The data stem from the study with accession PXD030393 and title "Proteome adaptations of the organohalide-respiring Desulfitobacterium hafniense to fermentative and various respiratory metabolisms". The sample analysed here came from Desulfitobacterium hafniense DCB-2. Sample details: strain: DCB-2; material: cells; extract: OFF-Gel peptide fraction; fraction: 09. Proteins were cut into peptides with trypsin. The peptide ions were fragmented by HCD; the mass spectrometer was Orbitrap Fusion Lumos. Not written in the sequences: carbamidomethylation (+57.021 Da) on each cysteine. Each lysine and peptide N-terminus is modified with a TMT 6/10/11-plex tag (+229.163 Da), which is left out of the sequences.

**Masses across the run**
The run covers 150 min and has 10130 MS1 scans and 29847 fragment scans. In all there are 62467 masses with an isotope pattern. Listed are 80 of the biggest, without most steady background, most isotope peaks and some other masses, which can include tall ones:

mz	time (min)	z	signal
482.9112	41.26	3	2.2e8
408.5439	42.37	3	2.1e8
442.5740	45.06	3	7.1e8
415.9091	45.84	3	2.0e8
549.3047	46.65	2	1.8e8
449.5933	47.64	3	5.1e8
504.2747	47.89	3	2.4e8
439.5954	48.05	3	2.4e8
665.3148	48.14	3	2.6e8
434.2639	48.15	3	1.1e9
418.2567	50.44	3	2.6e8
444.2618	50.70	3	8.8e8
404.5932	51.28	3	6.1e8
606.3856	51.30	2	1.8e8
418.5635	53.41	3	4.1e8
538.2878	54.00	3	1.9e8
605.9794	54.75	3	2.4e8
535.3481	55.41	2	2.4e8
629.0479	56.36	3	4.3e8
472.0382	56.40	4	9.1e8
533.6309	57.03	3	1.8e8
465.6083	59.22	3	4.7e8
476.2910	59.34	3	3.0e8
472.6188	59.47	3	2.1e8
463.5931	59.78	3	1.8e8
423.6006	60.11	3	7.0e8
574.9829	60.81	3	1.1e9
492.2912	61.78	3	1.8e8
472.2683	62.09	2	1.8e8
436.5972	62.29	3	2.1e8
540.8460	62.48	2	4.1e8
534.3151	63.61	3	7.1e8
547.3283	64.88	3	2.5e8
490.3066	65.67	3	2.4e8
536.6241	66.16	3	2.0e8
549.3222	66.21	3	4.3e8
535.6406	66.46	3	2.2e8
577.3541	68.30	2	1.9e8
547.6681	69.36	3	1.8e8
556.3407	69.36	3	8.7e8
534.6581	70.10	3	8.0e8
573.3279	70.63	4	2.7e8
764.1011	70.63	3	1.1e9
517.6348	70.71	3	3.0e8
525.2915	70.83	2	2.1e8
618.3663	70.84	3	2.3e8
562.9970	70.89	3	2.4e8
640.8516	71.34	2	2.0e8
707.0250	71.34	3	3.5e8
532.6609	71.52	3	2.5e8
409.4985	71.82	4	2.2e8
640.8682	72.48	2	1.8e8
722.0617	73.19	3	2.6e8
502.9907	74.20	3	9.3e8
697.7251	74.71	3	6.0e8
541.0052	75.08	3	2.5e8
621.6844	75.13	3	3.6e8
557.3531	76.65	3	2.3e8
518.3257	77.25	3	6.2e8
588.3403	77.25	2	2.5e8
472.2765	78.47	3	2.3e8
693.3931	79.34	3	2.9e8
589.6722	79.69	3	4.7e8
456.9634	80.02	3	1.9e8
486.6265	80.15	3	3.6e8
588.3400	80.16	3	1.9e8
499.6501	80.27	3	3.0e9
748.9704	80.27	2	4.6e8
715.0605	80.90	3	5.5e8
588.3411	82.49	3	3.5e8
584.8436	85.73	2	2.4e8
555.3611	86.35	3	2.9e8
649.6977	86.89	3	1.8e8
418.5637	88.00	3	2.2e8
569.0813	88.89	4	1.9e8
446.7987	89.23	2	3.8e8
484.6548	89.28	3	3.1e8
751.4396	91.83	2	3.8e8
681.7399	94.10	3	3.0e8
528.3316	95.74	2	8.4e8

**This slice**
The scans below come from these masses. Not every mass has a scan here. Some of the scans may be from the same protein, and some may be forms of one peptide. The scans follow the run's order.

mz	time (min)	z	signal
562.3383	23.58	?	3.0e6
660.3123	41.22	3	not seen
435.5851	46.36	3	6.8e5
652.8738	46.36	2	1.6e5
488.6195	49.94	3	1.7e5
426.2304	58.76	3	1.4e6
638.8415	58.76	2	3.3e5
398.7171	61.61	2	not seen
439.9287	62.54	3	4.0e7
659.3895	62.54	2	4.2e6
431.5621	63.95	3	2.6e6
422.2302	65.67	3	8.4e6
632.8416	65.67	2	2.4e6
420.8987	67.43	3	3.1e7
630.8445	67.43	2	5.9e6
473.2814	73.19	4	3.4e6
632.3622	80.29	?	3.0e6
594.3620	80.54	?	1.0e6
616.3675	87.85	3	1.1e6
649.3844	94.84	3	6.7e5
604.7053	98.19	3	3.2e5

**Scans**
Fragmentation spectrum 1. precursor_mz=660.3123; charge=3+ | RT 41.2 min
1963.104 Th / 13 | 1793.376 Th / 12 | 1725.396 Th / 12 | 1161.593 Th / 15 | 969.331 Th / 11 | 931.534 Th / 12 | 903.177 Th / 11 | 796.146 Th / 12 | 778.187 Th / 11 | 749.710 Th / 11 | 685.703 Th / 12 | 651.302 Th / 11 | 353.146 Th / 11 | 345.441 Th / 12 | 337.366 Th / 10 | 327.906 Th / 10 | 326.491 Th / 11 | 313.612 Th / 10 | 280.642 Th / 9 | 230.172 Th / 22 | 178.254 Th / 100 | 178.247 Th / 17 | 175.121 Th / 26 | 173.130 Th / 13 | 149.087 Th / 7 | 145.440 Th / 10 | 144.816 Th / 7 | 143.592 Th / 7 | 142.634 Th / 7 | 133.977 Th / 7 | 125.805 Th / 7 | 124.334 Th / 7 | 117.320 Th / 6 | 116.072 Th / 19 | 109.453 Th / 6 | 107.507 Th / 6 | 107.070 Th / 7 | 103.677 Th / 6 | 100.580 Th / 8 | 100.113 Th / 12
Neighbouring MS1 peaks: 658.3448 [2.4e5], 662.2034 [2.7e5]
Sequence: not identified

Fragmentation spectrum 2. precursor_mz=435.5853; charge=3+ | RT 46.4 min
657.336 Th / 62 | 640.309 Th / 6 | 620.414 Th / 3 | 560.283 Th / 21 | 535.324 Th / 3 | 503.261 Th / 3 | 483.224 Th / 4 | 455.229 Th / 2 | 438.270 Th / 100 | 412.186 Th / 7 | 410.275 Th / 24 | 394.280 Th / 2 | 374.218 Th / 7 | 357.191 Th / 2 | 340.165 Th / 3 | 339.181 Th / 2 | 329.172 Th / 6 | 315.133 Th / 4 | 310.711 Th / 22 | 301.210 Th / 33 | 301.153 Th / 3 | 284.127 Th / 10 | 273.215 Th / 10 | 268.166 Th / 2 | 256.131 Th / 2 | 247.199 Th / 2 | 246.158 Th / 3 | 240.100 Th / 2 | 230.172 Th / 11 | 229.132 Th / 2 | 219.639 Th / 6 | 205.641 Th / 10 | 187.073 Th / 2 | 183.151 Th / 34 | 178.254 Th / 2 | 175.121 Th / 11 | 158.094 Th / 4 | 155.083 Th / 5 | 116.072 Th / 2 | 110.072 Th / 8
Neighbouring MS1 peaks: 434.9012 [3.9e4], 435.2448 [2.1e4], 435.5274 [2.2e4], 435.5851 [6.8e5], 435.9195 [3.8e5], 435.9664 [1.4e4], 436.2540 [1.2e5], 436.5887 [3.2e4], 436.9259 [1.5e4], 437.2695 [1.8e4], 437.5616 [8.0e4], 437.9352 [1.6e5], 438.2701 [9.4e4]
Sequence: AHPIPGEQAR
Match confidence: 99%
Competing matches: nothing close
Protein: DUF4130 domain-containing protein (Dhaf_3694, B8FR23)
Annotation:
110.072	Imm-H
155.083	int. PG
158.094	y1-NH3
175.121	y1
187.073	int. GE
219.639	b2^2
229.132	y2-NH3
230.172	cleaved tag
246.158	y2
268.166	b3^2
273.215	a1
284.127	int. PGE
301.210	b1
315.133	int. GEQ
329.172	y6^2
357.191	y3-NH3
374.218	y3
410.275	a2
412.186	int. PGEQ
438.270	b2
483.224	int. PGEQA
503.261	y4
535.324	b3
560.283	y5
640.309	y6-NH3
657.336	y6

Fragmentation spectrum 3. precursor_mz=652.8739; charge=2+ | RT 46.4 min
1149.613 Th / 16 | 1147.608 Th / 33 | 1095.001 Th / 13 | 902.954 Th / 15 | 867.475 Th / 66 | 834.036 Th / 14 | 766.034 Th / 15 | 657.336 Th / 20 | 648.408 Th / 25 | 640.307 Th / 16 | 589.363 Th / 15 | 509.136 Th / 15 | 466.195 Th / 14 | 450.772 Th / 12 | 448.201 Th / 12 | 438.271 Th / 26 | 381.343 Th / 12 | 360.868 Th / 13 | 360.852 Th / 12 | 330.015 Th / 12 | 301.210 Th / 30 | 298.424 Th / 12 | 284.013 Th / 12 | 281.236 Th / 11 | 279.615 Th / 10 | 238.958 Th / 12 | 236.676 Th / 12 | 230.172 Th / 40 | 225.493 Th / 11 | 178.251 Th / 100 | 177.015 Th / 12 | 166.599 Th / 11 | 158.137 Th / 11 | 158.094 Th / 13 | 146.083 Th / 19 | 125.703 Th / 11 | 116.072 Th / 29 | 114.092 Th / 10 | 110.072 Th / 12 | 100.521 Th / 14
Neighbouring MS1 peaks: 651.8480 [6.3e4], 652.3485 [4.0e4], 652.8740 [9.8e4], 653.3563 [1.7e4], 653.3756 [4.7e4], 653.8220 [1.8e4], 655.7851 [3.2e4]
Same neutral mass as scan 2, in a different charge state and at about the same time. Shared peaks include that scan's b1, b2 and y6.
Sequence: AHPIPGEQAR
Match confidence: 90%
Competing matches: nothing close
Protein: DUF4130 domain-containing protein (Dhaf_3694, B8FR23)
Annotation:
110.072	Imm-H
158.094	y1-NH3
230.172	cleaved tag
301.210	b1
438.271	b2
640.307	y6-NH3
648.408	b4
657.336	y6
867.475	y8

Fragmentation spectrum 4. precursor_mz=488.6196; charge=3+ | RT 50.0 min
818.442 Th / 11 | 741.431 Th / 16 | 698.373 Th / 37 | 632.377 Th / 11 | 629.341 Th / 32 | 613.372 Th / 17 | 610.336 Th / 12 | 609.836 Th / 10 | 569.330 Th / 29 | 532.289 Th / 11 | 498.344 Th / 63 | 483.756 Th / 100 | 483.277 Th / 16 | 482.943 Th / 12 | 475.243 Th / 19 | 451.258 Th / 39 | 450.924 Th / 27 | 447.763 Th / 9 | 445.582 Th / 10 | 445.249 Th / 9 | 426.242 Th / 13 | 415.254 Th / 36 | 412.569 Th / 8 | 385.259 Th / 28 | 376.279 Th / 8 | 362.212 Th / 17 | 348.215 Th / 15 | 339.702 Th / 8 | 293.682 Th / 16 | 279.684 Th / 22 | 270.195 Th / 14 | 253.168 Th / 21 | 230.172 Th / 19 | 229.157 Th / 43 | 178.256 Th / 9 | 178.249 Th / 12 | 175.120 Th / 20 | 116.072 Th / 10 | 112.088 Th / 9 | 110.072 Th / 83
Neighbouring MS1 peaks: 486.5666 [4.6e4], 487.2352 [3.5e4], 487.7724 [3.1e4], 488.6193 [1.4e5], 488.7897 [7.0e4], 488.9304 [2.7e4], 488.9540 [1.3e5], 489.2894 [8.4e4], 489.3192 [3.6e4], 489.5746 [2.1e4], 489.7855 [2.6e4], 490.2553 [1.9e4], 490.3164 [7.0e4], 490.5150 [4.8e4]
Sequence: no confident match

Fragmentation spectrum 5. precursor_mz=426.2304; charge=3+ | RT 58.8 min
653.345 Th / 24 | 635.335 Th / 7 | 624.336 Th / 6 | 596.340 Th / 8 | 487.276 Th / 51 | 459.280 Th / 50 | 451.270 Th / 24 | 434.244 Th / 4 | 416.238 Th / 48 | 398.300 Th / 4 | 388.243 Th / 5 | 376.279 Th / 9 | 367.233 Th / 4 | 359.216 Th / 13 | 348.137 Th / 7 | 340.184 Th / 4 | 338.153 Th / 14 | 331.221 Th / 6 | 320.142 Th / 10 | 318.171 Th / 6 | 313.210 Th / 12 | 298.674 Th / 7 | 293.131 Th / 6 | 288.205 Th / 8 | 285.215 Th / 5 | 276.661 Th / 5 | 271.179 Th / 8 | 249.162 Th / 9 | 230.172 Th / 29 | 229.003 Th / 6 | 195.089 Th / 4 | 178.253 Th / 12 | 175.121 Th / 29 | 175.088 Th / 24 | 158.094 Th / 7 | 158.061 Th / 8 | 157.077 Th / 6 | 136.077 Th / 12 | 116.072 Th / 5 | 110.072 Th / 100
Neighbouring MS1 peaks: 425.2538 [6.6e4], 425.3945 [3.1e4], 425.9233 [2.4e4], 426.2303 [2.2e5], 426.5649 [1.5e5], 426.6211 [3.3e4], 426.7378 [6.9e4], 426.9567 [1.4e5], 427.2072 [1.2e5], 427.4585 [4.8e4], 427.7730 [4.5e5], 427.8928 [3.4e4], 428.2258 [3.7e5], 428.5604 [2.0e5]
Sequence: EGAHW(ox)YLR
Match confidence: 90%
Competing matches: nothing close
Protein: Ribosome maturation factor RimP (rimP, B8FR10)
Annotation:
110.072	Imm-H
136.077	Imm-Y
158.094	y1-NH3
175.121	y1
230.172	cleaved tag
271.179	y2-NH3
288.205	y2
331.221	a1
359.216	b1
388.243	a2
416.238	b2
434.244	y3-NH3
451.270	y3
459.280	a3
487.276	b3
596.340	a4
624.336	b4
635.335	y4-H2O
653.345	y4

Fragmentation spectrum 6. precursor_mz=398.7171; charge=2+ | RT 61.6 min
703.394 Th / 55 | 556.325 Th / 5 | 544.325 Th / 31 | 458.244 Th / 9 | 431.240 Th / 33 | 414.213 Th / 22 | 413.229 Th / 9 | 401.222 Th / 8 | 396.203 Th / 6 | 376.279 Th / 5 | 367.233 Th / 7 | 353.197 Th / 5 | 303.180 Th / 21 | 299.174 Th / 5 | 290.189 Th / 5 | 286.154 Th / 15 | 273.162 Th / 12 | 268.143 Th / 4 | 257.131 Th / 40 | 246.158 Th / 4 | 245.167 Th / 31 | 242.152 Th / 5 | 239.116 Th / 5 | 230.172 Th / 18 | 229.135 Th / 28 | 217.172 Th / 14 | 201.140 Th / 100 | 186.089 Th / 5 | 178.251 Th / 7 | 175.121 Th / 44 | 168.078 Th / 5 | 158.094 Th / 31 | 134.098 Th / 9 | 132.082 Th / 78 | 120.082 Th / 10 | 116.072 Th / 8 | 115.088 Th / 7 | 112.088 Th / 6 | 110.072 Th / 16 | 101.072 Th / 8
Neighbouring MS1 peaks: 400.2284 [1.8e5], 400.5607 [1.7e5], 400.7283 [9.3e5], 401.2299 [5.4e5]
Sequence: no reliable match

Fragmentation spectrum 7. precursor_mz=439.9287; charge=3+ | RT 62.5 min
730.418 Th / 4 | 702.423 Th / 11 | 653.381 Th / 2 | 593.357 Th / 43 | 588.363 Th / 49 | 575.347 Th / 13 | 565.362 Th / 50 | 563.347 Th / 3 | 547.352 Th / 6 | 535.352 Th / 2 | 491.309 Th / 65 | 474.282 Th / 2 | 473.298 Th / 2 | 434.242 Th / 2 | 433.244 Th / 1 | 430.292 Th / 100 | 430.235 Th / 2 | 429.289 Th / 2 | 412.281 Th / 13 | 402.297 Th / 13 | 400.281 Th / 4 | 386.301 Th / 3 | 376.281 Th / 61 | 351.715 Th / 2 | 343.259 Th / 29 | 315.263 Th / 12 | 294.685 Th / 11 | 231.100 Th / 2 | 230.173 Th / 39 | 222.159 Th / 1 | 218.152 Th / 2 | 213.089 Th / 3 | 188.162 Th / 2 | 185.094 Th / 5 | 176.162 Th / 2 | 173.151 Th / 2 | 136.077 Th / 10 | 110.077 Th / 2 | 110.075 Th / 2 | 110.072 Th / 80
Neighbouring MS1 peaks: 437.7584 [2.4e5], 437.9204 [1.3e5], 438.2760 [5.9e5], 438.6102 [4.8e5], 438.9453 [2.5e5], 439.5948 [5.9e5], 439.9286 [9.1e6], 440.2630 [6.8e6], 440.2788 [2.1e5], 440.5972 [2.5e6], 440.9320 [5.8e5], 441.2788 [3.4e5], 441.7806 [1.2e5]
Sequence: LSYHPDK
Match confidence: 99%
Competing matches: nothing close
Protein: Phosphatidylglycerol lysyltransferase C-terminal domain-containing protein (Dhaf_2382, B8FTH7)
Annotation:
110.072	Imm-H
136.077	Imm-Y
185.094	int. PD-CO
213.089	int. PD
230.173	cleaved tag
294.685	y3^2
315.263	a1
343.259	b1
376.281	y1
402.297	a2
412.281	b2-H2O
430.292	b2
473.298	y2-H2O
474.282	y2-NH3
491.309	y2
565.362	a3
575.347	b3-H2O
588.363	y3
593.357	b3
702.423	a4
730.418	b4

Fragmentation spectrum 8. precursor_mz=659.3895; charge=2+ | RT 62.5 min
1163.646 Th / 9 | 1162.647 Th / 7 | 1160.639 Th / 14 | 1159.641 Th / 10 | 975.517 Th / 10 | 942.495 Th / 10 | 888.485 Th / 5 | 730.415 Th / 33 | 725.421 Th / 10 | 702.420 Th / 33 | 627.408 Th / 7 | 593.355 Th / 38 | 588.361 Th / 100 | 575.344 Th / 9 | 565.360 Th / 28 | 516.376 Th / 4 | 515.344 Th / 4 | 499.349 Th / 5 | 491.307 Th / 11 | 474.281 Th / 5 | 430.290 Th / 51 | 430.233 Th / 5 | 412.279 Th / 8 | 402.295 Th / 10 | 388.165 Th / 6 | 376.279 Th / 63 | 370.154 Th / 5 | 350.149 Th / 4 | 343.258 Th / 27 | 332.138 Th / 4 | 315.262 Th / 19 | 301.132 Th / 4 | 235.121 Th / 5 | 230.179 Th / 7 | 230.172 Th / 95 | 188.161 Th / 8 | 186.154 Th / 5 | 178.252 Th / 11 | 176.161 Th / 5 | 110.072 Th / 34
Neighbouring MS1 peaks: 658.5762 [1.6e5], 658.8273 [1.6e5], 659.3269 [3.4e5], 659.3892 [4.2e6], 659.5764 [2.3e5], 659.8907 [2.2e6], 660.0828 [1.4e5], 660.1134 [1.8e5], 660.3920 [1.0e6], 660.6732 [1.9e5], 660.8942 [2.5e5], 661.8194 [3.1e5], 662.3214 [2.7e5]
Same neutral mass as scan 7, in a different charge state and at about the same time. The peaks in common include scan 7's b1, b2, b3, b4, y1, y2 and y3.
Sequence: LSYHPDK
Match confidence: 99%
Competing matches: nothing close
Protein: Phosphatidylglycerol lysyltransferase C-terminal domain-containing protein (Dhaf_2382, B8FTH7)
Annotation:
110.072	Imm-H
230.172	cleaved tag
235.121	int. HP
301.132	int. YH
315.262	a1
343.258	b1
350.149	int. HPD
370.154	int. SYH-H2O
376.279	y1
388.165	int. SYH
402.295	a2
412.279	b2-H2O
430.290	b2
474.281	y2-NH3
491.307	y2
565.360	a3
575.344	b3-H2O
588.361	y3
593.355	b3
702.420	a4
725.421	y4
730.415	b4
888.485	y5
942.495	b6
975.517	y6

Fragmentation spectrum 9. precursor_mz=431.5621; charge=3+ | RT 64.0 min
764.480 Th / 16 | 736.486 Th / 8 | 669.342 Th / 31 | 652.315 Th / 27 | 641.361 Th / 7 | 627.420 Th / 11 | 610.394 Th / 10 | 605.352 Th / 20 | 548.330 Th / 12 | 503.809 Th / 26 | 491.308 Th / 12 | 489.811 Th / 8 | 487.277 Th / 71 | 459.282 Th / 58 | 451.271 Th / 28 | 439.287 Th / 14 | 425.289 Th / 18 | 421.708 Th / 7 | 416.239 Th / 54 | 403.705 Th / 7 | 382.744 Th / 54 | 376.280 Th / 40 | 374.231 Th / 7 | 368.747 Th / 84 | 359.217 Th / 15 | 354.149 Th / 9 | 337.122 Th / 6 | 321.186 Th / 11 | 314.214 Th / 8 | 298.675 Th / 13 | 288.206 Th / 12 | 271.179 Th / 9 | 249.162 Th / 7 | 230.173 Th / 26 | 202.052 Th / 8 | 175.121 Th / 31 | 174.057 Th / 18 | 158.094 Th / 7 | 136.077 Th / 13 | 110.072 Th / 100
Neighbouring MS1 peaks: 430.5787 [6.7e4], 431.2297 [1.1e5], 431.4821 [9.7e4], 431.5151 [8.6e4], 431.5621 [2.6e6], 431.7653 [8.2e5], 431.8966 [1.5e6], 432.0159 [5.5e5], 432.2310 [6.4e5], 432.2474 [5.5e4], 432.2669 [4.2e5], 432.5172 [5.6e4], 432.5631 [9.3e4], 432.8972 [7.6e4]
Against scan 5, the neutral mass is about 16.00 Da heavier. Shared peaks include that scan's b1, b2, b3, y1, y2 and y3. Moved by the same mass: that scan's y4 to 669.342.
Sequence: EGAHW(diox)YLR
Match confidence: 90%
Competing matches: nothing close
Protein: Ribosome maturation factor RimP (rimP, B8FR10)
Annotation:
110.072	Imm-H
136.077	Imm-Y
158.094	y1-NH3
175.121	y1
230.173	cleaved tag
271.179	y2-NH3
288.206	y2
359.217	b1
403.705	y5^2
416.239	b2
421.708	b5^2
451.271	y3
459.282	a3
487.277	b3
652.315	y4-NH3
669.342	y4

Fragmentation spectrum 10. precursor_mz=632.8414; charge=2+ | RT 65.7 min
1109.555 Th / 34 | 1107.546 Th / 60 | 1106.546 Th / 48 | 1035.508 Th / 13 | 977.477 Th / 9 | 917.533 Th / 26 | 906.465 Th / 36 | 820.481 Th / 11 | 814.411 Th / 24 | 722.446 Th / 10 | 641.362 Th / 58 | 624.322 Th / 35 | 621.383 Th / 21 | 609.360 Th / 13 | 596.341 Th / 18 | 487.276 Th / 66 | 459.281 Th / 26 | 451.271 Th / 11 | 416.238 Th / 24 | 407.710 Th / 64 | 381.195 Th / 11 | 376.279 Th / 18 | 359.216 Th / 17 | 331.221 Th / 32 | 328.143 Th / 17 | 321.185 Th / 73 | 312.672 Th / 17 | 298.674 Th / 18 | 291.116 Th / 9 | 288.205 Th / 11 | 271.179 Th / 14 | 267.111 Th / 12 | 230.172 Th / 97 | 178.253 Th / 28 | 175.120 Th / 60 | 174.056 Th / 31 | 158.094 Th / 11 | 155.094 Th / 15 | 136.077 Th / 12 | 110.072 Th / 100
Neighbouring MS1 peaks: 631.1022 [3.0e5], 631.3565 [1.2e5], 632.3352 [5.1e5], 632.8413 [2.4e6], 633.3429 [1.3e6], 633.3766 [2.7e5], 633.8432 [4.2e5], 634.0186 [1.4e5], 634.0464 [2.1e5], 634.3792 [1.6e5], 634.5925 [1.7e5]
Compared with scan 5, this peptide measures about 12.00 Da lighter. Shared peaks include scan 5's b1, b2, b3, y1, y2 and y3.
Sequence: EGAHW(kyn)YLR
Match confidence: 90%
Competing matches: nothing close
Protein: Ribosome maturation factor RimP (rimP, B8FR10)
Annotation:
110.072	Imm-H
136.077	Imm-Y
158.094	y1-NH3
175.120	y1
230.172	cleaved tag
271.179	y2-NH3
288.205	y2
312.672	b4^2
328.143	int. HW(kyn)
331.221	a1
359.216	b1
381.195	y5-NH3^2
407.710	b5^2
416.238	b2
451.271	y3
459.281	a3
487.276	b3
624.322	precursor-NH3^2
814.411	b5
906.465	y7
977.477	b6

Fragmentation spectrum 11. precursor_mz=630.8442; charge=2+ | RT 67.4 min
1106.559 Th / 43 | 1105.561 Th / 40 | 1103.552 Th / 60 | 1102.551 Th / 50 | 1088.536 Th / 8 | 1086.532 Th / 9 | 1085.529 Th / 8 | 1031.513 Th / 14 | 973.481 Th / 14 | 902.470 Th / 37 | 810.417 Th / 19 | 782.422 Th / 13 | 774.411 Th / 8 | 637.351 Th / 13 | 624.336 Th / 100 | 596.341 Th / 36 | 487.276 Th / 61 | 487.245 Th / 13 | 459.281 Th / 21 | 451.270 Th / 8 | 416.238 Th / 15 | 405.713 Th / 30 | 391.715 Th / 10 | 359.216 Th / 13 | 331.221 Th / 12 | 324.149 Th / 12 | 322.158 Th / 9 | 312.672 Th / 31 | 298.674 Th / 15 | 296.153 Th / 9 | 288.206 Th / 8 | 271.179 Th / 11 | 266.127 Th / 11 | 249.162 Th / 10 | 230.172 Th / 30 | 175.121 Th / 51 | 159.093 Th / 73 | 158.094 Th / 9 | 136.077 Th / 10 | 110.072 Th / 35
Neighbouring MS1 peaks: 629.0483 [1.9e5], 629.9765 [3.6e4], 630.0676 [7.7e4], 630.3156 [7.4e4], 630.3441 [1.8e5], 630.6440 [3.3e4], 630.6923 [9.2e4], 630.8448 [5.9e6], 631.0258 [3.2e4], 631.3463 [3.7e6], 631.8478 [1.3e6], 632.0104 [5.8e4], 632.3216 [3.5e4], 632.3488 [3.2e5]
Relative to scan 10, the neutral mass is about 3.99 Da lighter. Recurring here: that scan's b1, b2, b3, b4^2, y1, y2 and y3. Shifted by that mass, divided by the ion's charge: that scan's b5 to 810.417, b5^2 to 405.713, b6 to 973.481, y7 to 902.470.
Sequence: EGAHWYLR
Match confidence: 99%
Competing matches: nothing close
Protein: Ribosome maturation factor RimP (rimP, B8FR10)
Annotation:
110.072	Imm-H
136.077	Imm-Y
158.094	y1-NH3
159.093	Imm-W
175.121	y1
230.172	cleaved tag
266.127	int. GAH
271.179	y2-NH3
288.206	y2
296.153	int. HW-CO
312.672	b4^2
324.149	int. HW
331.221	a1
359.216	b1
405.713	b5^2
416.238	b2
451.270	y3
459.281	a3
487.245	b6^2
487.276	b3
596.341	a4
624.336	b4
637.351	y4
774.411	y5
782.422	a5
810.417	b5
902.470	y7
973.481	b6

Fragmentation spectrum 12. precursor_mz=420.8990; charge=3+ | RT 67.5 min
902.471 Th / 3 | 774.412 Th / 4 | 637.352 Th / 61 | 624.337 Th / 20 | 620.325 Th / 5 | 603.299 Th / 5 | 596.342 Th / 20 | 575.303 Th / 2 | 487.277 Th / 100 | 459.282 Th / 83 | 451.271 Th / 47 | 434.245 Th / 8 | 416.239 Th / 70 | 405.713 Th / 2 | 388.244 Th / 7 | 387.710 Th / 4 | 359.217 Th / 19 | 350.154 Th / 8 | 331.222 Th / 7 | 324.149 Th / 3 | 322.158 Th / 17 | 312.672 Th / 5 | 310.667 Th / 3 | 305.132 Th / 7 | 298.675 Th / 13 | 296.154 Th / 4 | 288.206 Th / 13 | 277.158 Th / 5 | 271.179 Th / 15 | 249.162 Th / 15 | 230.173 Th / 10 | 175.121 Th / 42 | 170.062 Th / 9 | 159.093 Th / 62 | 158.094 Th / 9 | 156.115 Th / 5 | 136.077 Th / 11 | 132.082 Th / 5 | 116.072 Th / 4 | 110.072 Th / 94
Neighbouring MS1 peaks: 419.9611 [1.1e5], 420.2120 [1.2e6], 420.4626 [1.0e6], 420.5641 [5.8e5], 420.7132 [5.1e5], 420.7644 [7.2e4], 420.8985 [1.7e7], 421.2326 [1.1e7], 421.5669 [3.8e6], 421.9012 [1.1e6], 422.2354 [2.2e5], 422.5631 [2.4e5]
The same neutral mass as scan 11, in a different charge state and at about the same time. The peaks in common include scan 11's b4^2, b5^2, y1, y2, y3, y4, y5 and y7.
Sequence: EGAHWYLR
Match confidence: 99%
Competing matches: nothing close
Protein: Ribosome maturation factor RimP (rimP, B8FR10)
Annotation:
110.072	Imm-H
136.077	Imm-Y
158.094	y1-NH3
159.093	Imm-W
175.121	y1
230.173	cleaved tag
249.162	int. YL-CO
271.179	y2-NH3
277.158	int. YL
288.206	y2
296.154	int. HW-CO
310.667	y4-NH3^2
312.672	b4^2
322.158	int. WY-CO
324.149	int. HW
331.222	a1
350.154	int. WY
359.217	b1
387.710	y5^2
388.244	a2
405.713	b5^2
416.239	b2
434.245	y3-NH3
451.271	y3
459.282	a3
487.277	b3
596.342	a4
620.325	y4-NH3
624.337	b4
637.352	y4
774.412	y5
902.471	y7

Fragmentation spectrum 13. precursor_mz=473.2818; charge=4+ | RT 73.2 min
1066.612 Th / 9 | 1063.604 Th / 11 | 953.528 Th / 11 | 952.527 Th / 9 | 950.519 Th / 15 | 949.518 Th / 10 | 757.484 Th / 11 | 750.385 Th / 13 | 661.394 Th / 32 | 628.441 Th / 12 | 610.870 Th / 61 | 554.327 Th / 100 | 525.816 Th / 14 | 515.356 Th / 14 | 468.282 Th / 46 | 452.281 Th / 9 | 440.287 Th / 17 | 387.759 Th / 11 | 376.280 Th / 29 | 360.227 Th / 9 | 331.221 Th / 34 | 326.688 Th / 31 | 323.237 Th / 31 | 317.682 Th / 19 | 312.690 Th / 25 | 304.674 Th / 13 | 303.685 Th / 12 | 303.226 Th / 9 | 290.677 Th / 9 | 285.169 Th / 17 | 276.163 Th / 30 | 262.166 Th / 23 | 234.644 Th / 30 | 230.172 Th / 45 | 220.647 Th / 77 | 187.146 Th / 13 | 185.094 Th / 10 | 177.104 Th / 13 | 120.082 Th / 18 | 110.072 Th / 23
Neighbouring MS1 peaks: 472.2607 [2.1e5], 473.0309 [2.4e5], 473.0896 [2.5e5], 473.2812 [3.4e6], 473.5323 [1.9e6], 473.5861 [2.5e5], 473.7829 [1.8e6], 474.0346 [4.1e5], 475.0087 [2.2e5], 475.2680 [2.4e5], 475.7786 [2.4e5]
Sequence: THTTLGFEELRK
Match confidence: 99%
Competing matches: nothing close
Protein: Metal dependent phosphohydrolase (Dhaf_3058, B8G020)
Annotation:
110.072	Imm-H
120.082	Imm-F
230.172	cleaved tag
234.644	b2^2
276.163	b3-H2O^2
285.169	b3^2
303.226	a1
323.237	y3^2
326.688	b4-H2O^2
331.221	b1
376.280	y1
387.759	y4^2
440.287	a2
452.281	y5^2
468.282	b2
515.356	y2-NH3
525.816	y6^2
554.327	y7^2
610.870	y8^2
628.441	y3-NH3
661.394	y9^2
757.484	y4-NH3

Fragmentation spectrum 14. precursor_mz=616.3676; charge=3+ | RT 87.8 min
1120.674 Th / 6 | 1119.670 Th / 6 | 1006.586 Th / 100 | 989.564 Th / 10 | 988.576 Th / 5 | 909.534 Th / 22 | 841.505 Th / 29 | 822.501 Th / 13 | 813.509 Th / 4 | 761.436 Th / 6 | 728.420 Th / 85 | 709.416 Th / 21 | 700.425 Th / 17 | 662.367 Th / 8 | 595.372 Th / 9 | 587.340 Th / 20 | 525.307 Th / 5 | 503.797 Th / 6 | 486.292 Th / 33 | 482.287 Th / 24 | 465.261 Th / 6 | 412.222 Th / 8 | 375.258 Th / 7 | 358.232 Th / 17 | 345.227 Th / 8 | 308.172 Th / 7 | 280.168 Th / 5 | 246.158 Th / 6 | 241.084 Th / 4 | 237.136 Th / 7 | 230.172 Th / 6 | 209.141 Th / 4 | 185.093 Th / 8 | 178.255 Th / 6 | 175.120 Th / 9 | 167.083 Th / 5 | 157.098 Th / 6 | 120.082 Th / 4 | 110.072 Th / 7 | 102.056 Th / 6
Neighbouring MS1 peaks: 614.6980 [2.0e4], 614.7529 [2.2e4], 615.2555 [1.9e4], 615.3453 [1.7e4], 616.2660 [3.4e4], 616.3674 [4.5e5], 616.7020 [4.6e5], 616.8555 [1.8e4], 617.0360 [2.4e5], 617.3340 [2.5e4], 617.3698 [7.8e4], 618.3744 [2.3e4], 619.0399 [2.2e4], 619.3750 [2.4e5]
Sequence: QQEIIPSLNIHVAR
Match confidence: 99%
Competing matches: nothing close
Protein: Transcriptional regulator, TetR family (Dhaf_4533, B8FWN6)
Annotation:
102.056	Imm-E
110.072	Imm-H
157.098	int. PS-CO
167.083	int. PS-H2O
175.120	y1
185.093	int. PS
209.141	int. HV-CO
230.172	cleaved tag
237.136	int. HV
246.158	y2
308.172	int. HVA
345.227	y3
358.232	b1
412.222	int. PSLN
465.261	y4-NH3
482.287	y4
486.292	b2
503.797	y9^2
525.307	int. PSLNI
587.340	a3
595.372	y5
662.367	int. PSLNIH
700.425	a4
709.416	y6
728.420	b4
813.509	a5
822.501	y7
841.505	b5
909.534	y8
988.576	y9-H2O
989.564	y9-NH3
1006.586	y9
1119.670	y10
1120.674	b8-H2O

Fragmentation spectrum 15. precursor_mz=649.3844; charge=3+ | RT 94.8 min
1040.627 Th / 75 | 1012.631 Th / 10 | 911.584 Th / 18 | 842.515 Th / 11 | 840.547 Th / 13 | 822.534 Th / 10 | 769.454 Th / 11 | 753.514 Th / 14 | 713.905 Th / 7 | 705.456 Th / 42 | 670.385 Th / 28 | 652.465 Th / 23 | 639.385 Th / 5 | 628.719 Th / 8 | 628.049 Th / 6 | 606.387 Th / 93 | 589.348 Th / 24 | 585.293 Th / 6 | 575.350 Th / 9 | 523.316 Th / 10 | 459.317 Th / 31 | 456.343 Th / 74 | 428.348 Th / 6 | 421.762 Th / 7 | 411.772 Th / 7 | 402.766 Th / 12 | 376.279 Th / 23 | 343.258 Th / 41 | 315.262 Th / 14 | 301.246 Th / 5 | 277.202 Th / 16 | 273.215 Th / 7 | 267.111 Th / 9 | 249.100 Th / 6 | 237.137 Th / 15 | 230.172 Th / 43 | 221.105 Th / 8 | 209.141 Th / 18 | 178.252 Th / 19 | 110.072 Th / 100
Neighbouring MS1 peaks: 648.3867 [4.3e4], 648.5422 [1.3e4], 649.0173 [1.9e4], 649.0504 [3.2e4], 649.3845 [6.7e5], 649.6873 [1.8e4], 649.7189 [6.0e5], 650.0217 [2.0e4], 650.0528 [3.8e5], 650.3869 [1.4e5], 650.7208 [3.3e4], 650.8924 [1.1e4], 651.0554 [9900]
Sequence: IIPVTSAEHVFM(ox)K
Match confidence: 99%
Competing matches: nothing close
Protein: TrkA-N domain protein (Dhaf_1585, B8FPB0)
Annotation:
110.072	Imm-H
209.141	int. HV-CO
230.172	cleaved tag
237.137	int. HV
249.100	int. EH-H2O
267.111	int. EH
315.262	a1
343.258	b1
376.279	y1
428.348	a2
456.343	b2
459.317	y2-CH4SO
523.316	y2
585.293	int. PVTSAE
589.348	b9^2
606.387	y3-CH4SO
628.049	precursor-CH4SO^3
652.465	b4
670.385	y3
705.456	y4-CH4SO
753.514	b5
769.454	y4
822.534	b6-H2O
840.547	b6
842.515	y5-CH4SO
911.584	b7
1012.631	a8
1040.627	b8

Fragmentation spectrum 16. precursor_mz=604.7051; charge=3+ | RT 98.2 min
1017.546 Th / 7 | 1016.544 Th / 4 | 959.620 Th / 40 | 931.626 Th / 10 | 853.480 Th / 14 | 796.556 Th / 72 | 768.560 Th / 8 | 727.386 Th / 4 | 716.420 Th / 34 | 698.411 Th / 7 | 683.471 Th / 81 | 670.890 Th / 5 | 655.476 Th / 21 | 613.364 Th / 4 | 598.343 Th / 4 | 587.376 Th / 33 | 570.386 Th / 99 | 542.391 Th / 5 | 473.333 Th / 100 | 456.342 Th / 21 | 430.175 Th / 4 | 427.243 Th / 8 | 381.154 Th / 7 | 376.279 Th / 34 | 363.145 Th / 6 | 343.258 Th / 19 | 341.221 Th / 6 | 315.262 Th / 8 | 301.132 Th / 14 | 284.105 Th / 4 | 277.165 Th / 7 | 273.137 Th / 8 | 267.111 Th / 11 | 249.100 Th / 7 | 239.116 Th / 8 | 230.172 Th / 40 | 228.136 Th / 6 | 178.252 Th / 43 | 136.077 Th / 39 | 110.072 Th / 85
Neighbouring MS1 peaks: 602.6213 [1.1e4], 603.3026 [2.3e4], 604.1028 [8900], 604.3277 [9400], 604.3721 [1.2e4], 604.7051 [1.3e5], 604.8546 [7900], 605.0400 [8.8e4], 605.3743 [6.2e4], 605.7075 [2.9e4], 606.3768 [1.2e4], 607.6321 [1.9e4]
Sequence: ILNILYHENPK
Match confidence: 99%
Competing matches: nothing close
Protein: Transcriptional regulator, MarR family (Dhaf_2650, B8FW64)
Annotation:
110.072	Imm-H
136.077	Imm-Y
228.136	int. LN
230.172	cleaved tag
239.116	int. HE-CO
249.100	int. HE-H2O
267.111	int. HE
273.137	int. YH-CO
301.132	int. YH
315.262	a1
341.221	int. LNI
343.258	b1
363.145	int. HEN-H2O
376.279	y1
381.154	int. HEN
427.243	y5^2
430.175	int. YHE
456.342	b2
473.333	y2
542.391	a3
570.386	b3
587.376	y3
613.364	b8^2
655.476	a4
683.471	b4
698.411	y4-H2O
716.420	y4
768.560	a5
796.556	b5
853.480	y5
931.626	a6
959.620	b6
1016.544	y6

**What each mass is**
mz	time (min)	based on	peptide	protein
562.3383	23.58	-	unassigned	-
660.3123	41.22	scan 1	unassigned	-
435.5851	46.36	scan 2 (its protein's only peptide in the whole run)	AHPIPGEQAR	DUF4130 domain-containing protein (B8FR23) (rests on one peptide)
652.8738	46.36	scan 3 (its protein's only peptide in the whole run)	AHPIPGEQAR	DUF4130 domain-containing protein (B8FR23) (rests on one peptide)
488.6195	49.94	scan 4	unassigned	-
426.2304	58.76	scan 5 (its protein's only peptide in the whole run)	EGAHW(ox)YLR	rimP (rests on one peptide)
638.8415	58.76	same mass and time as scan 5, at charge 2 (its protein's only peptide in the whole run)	EGAHW(ox)YLR	rimP (rests on one peptide)
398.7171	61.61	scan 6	unassigned	-
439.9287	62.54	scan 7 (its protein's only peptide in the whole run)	LSYHPDK	Phosphatidylglycerol lysyltransferase C-terminal domain-containing protein (B8FTH7) (rests on one peptide)
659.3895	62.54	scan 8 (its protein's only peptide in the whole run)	LSYHPDK	Phosphatidylglycerol lysyltransferase C-terminal domain-containing protein (B8FTH7) (rests on one peptide)
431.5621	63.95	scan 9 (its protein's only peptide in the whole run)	EGAHW(diox)YLR	rimP (rests on one peptide)
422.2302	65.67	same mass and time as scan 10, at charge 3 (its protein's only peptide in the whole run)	EGAHW(kyn)YLR	rimP (rests on one peptide)
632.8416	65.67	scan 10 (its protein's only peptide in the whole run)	EGAHW(kyn)YLR	rimP (rests on one peptide)
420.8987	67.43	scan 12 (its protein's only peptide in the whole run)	EGAHWYLR	rimP (rests on one peptide)
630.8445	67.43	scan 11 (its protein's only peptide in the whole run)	EGAHWYLR	rimP (rests on one peptide)
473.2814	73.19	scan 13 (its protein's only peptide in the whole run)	THTTLGFEELRK	Metal dependent phosphohydrolase (B8G020) (rests on one peptide)
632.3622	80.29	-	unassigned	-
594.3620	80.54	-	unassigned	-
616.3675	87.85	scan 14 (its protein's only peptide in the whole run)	QQEIIPSLNIHVAR	Transcriptional regulator, TetR family (B8FWN6) (rests on one peptide)
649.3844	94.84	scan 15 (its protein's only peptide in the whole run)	IIPVTSAEHVFM(ox)K	TrkA-N domain protein (B8FPB0) (rests on one peptide)
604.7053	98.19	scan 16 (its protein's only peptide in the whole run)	ILNILYHENPK	Transcriptional regulator, MarR family (B8FW64) (rests on one peptide)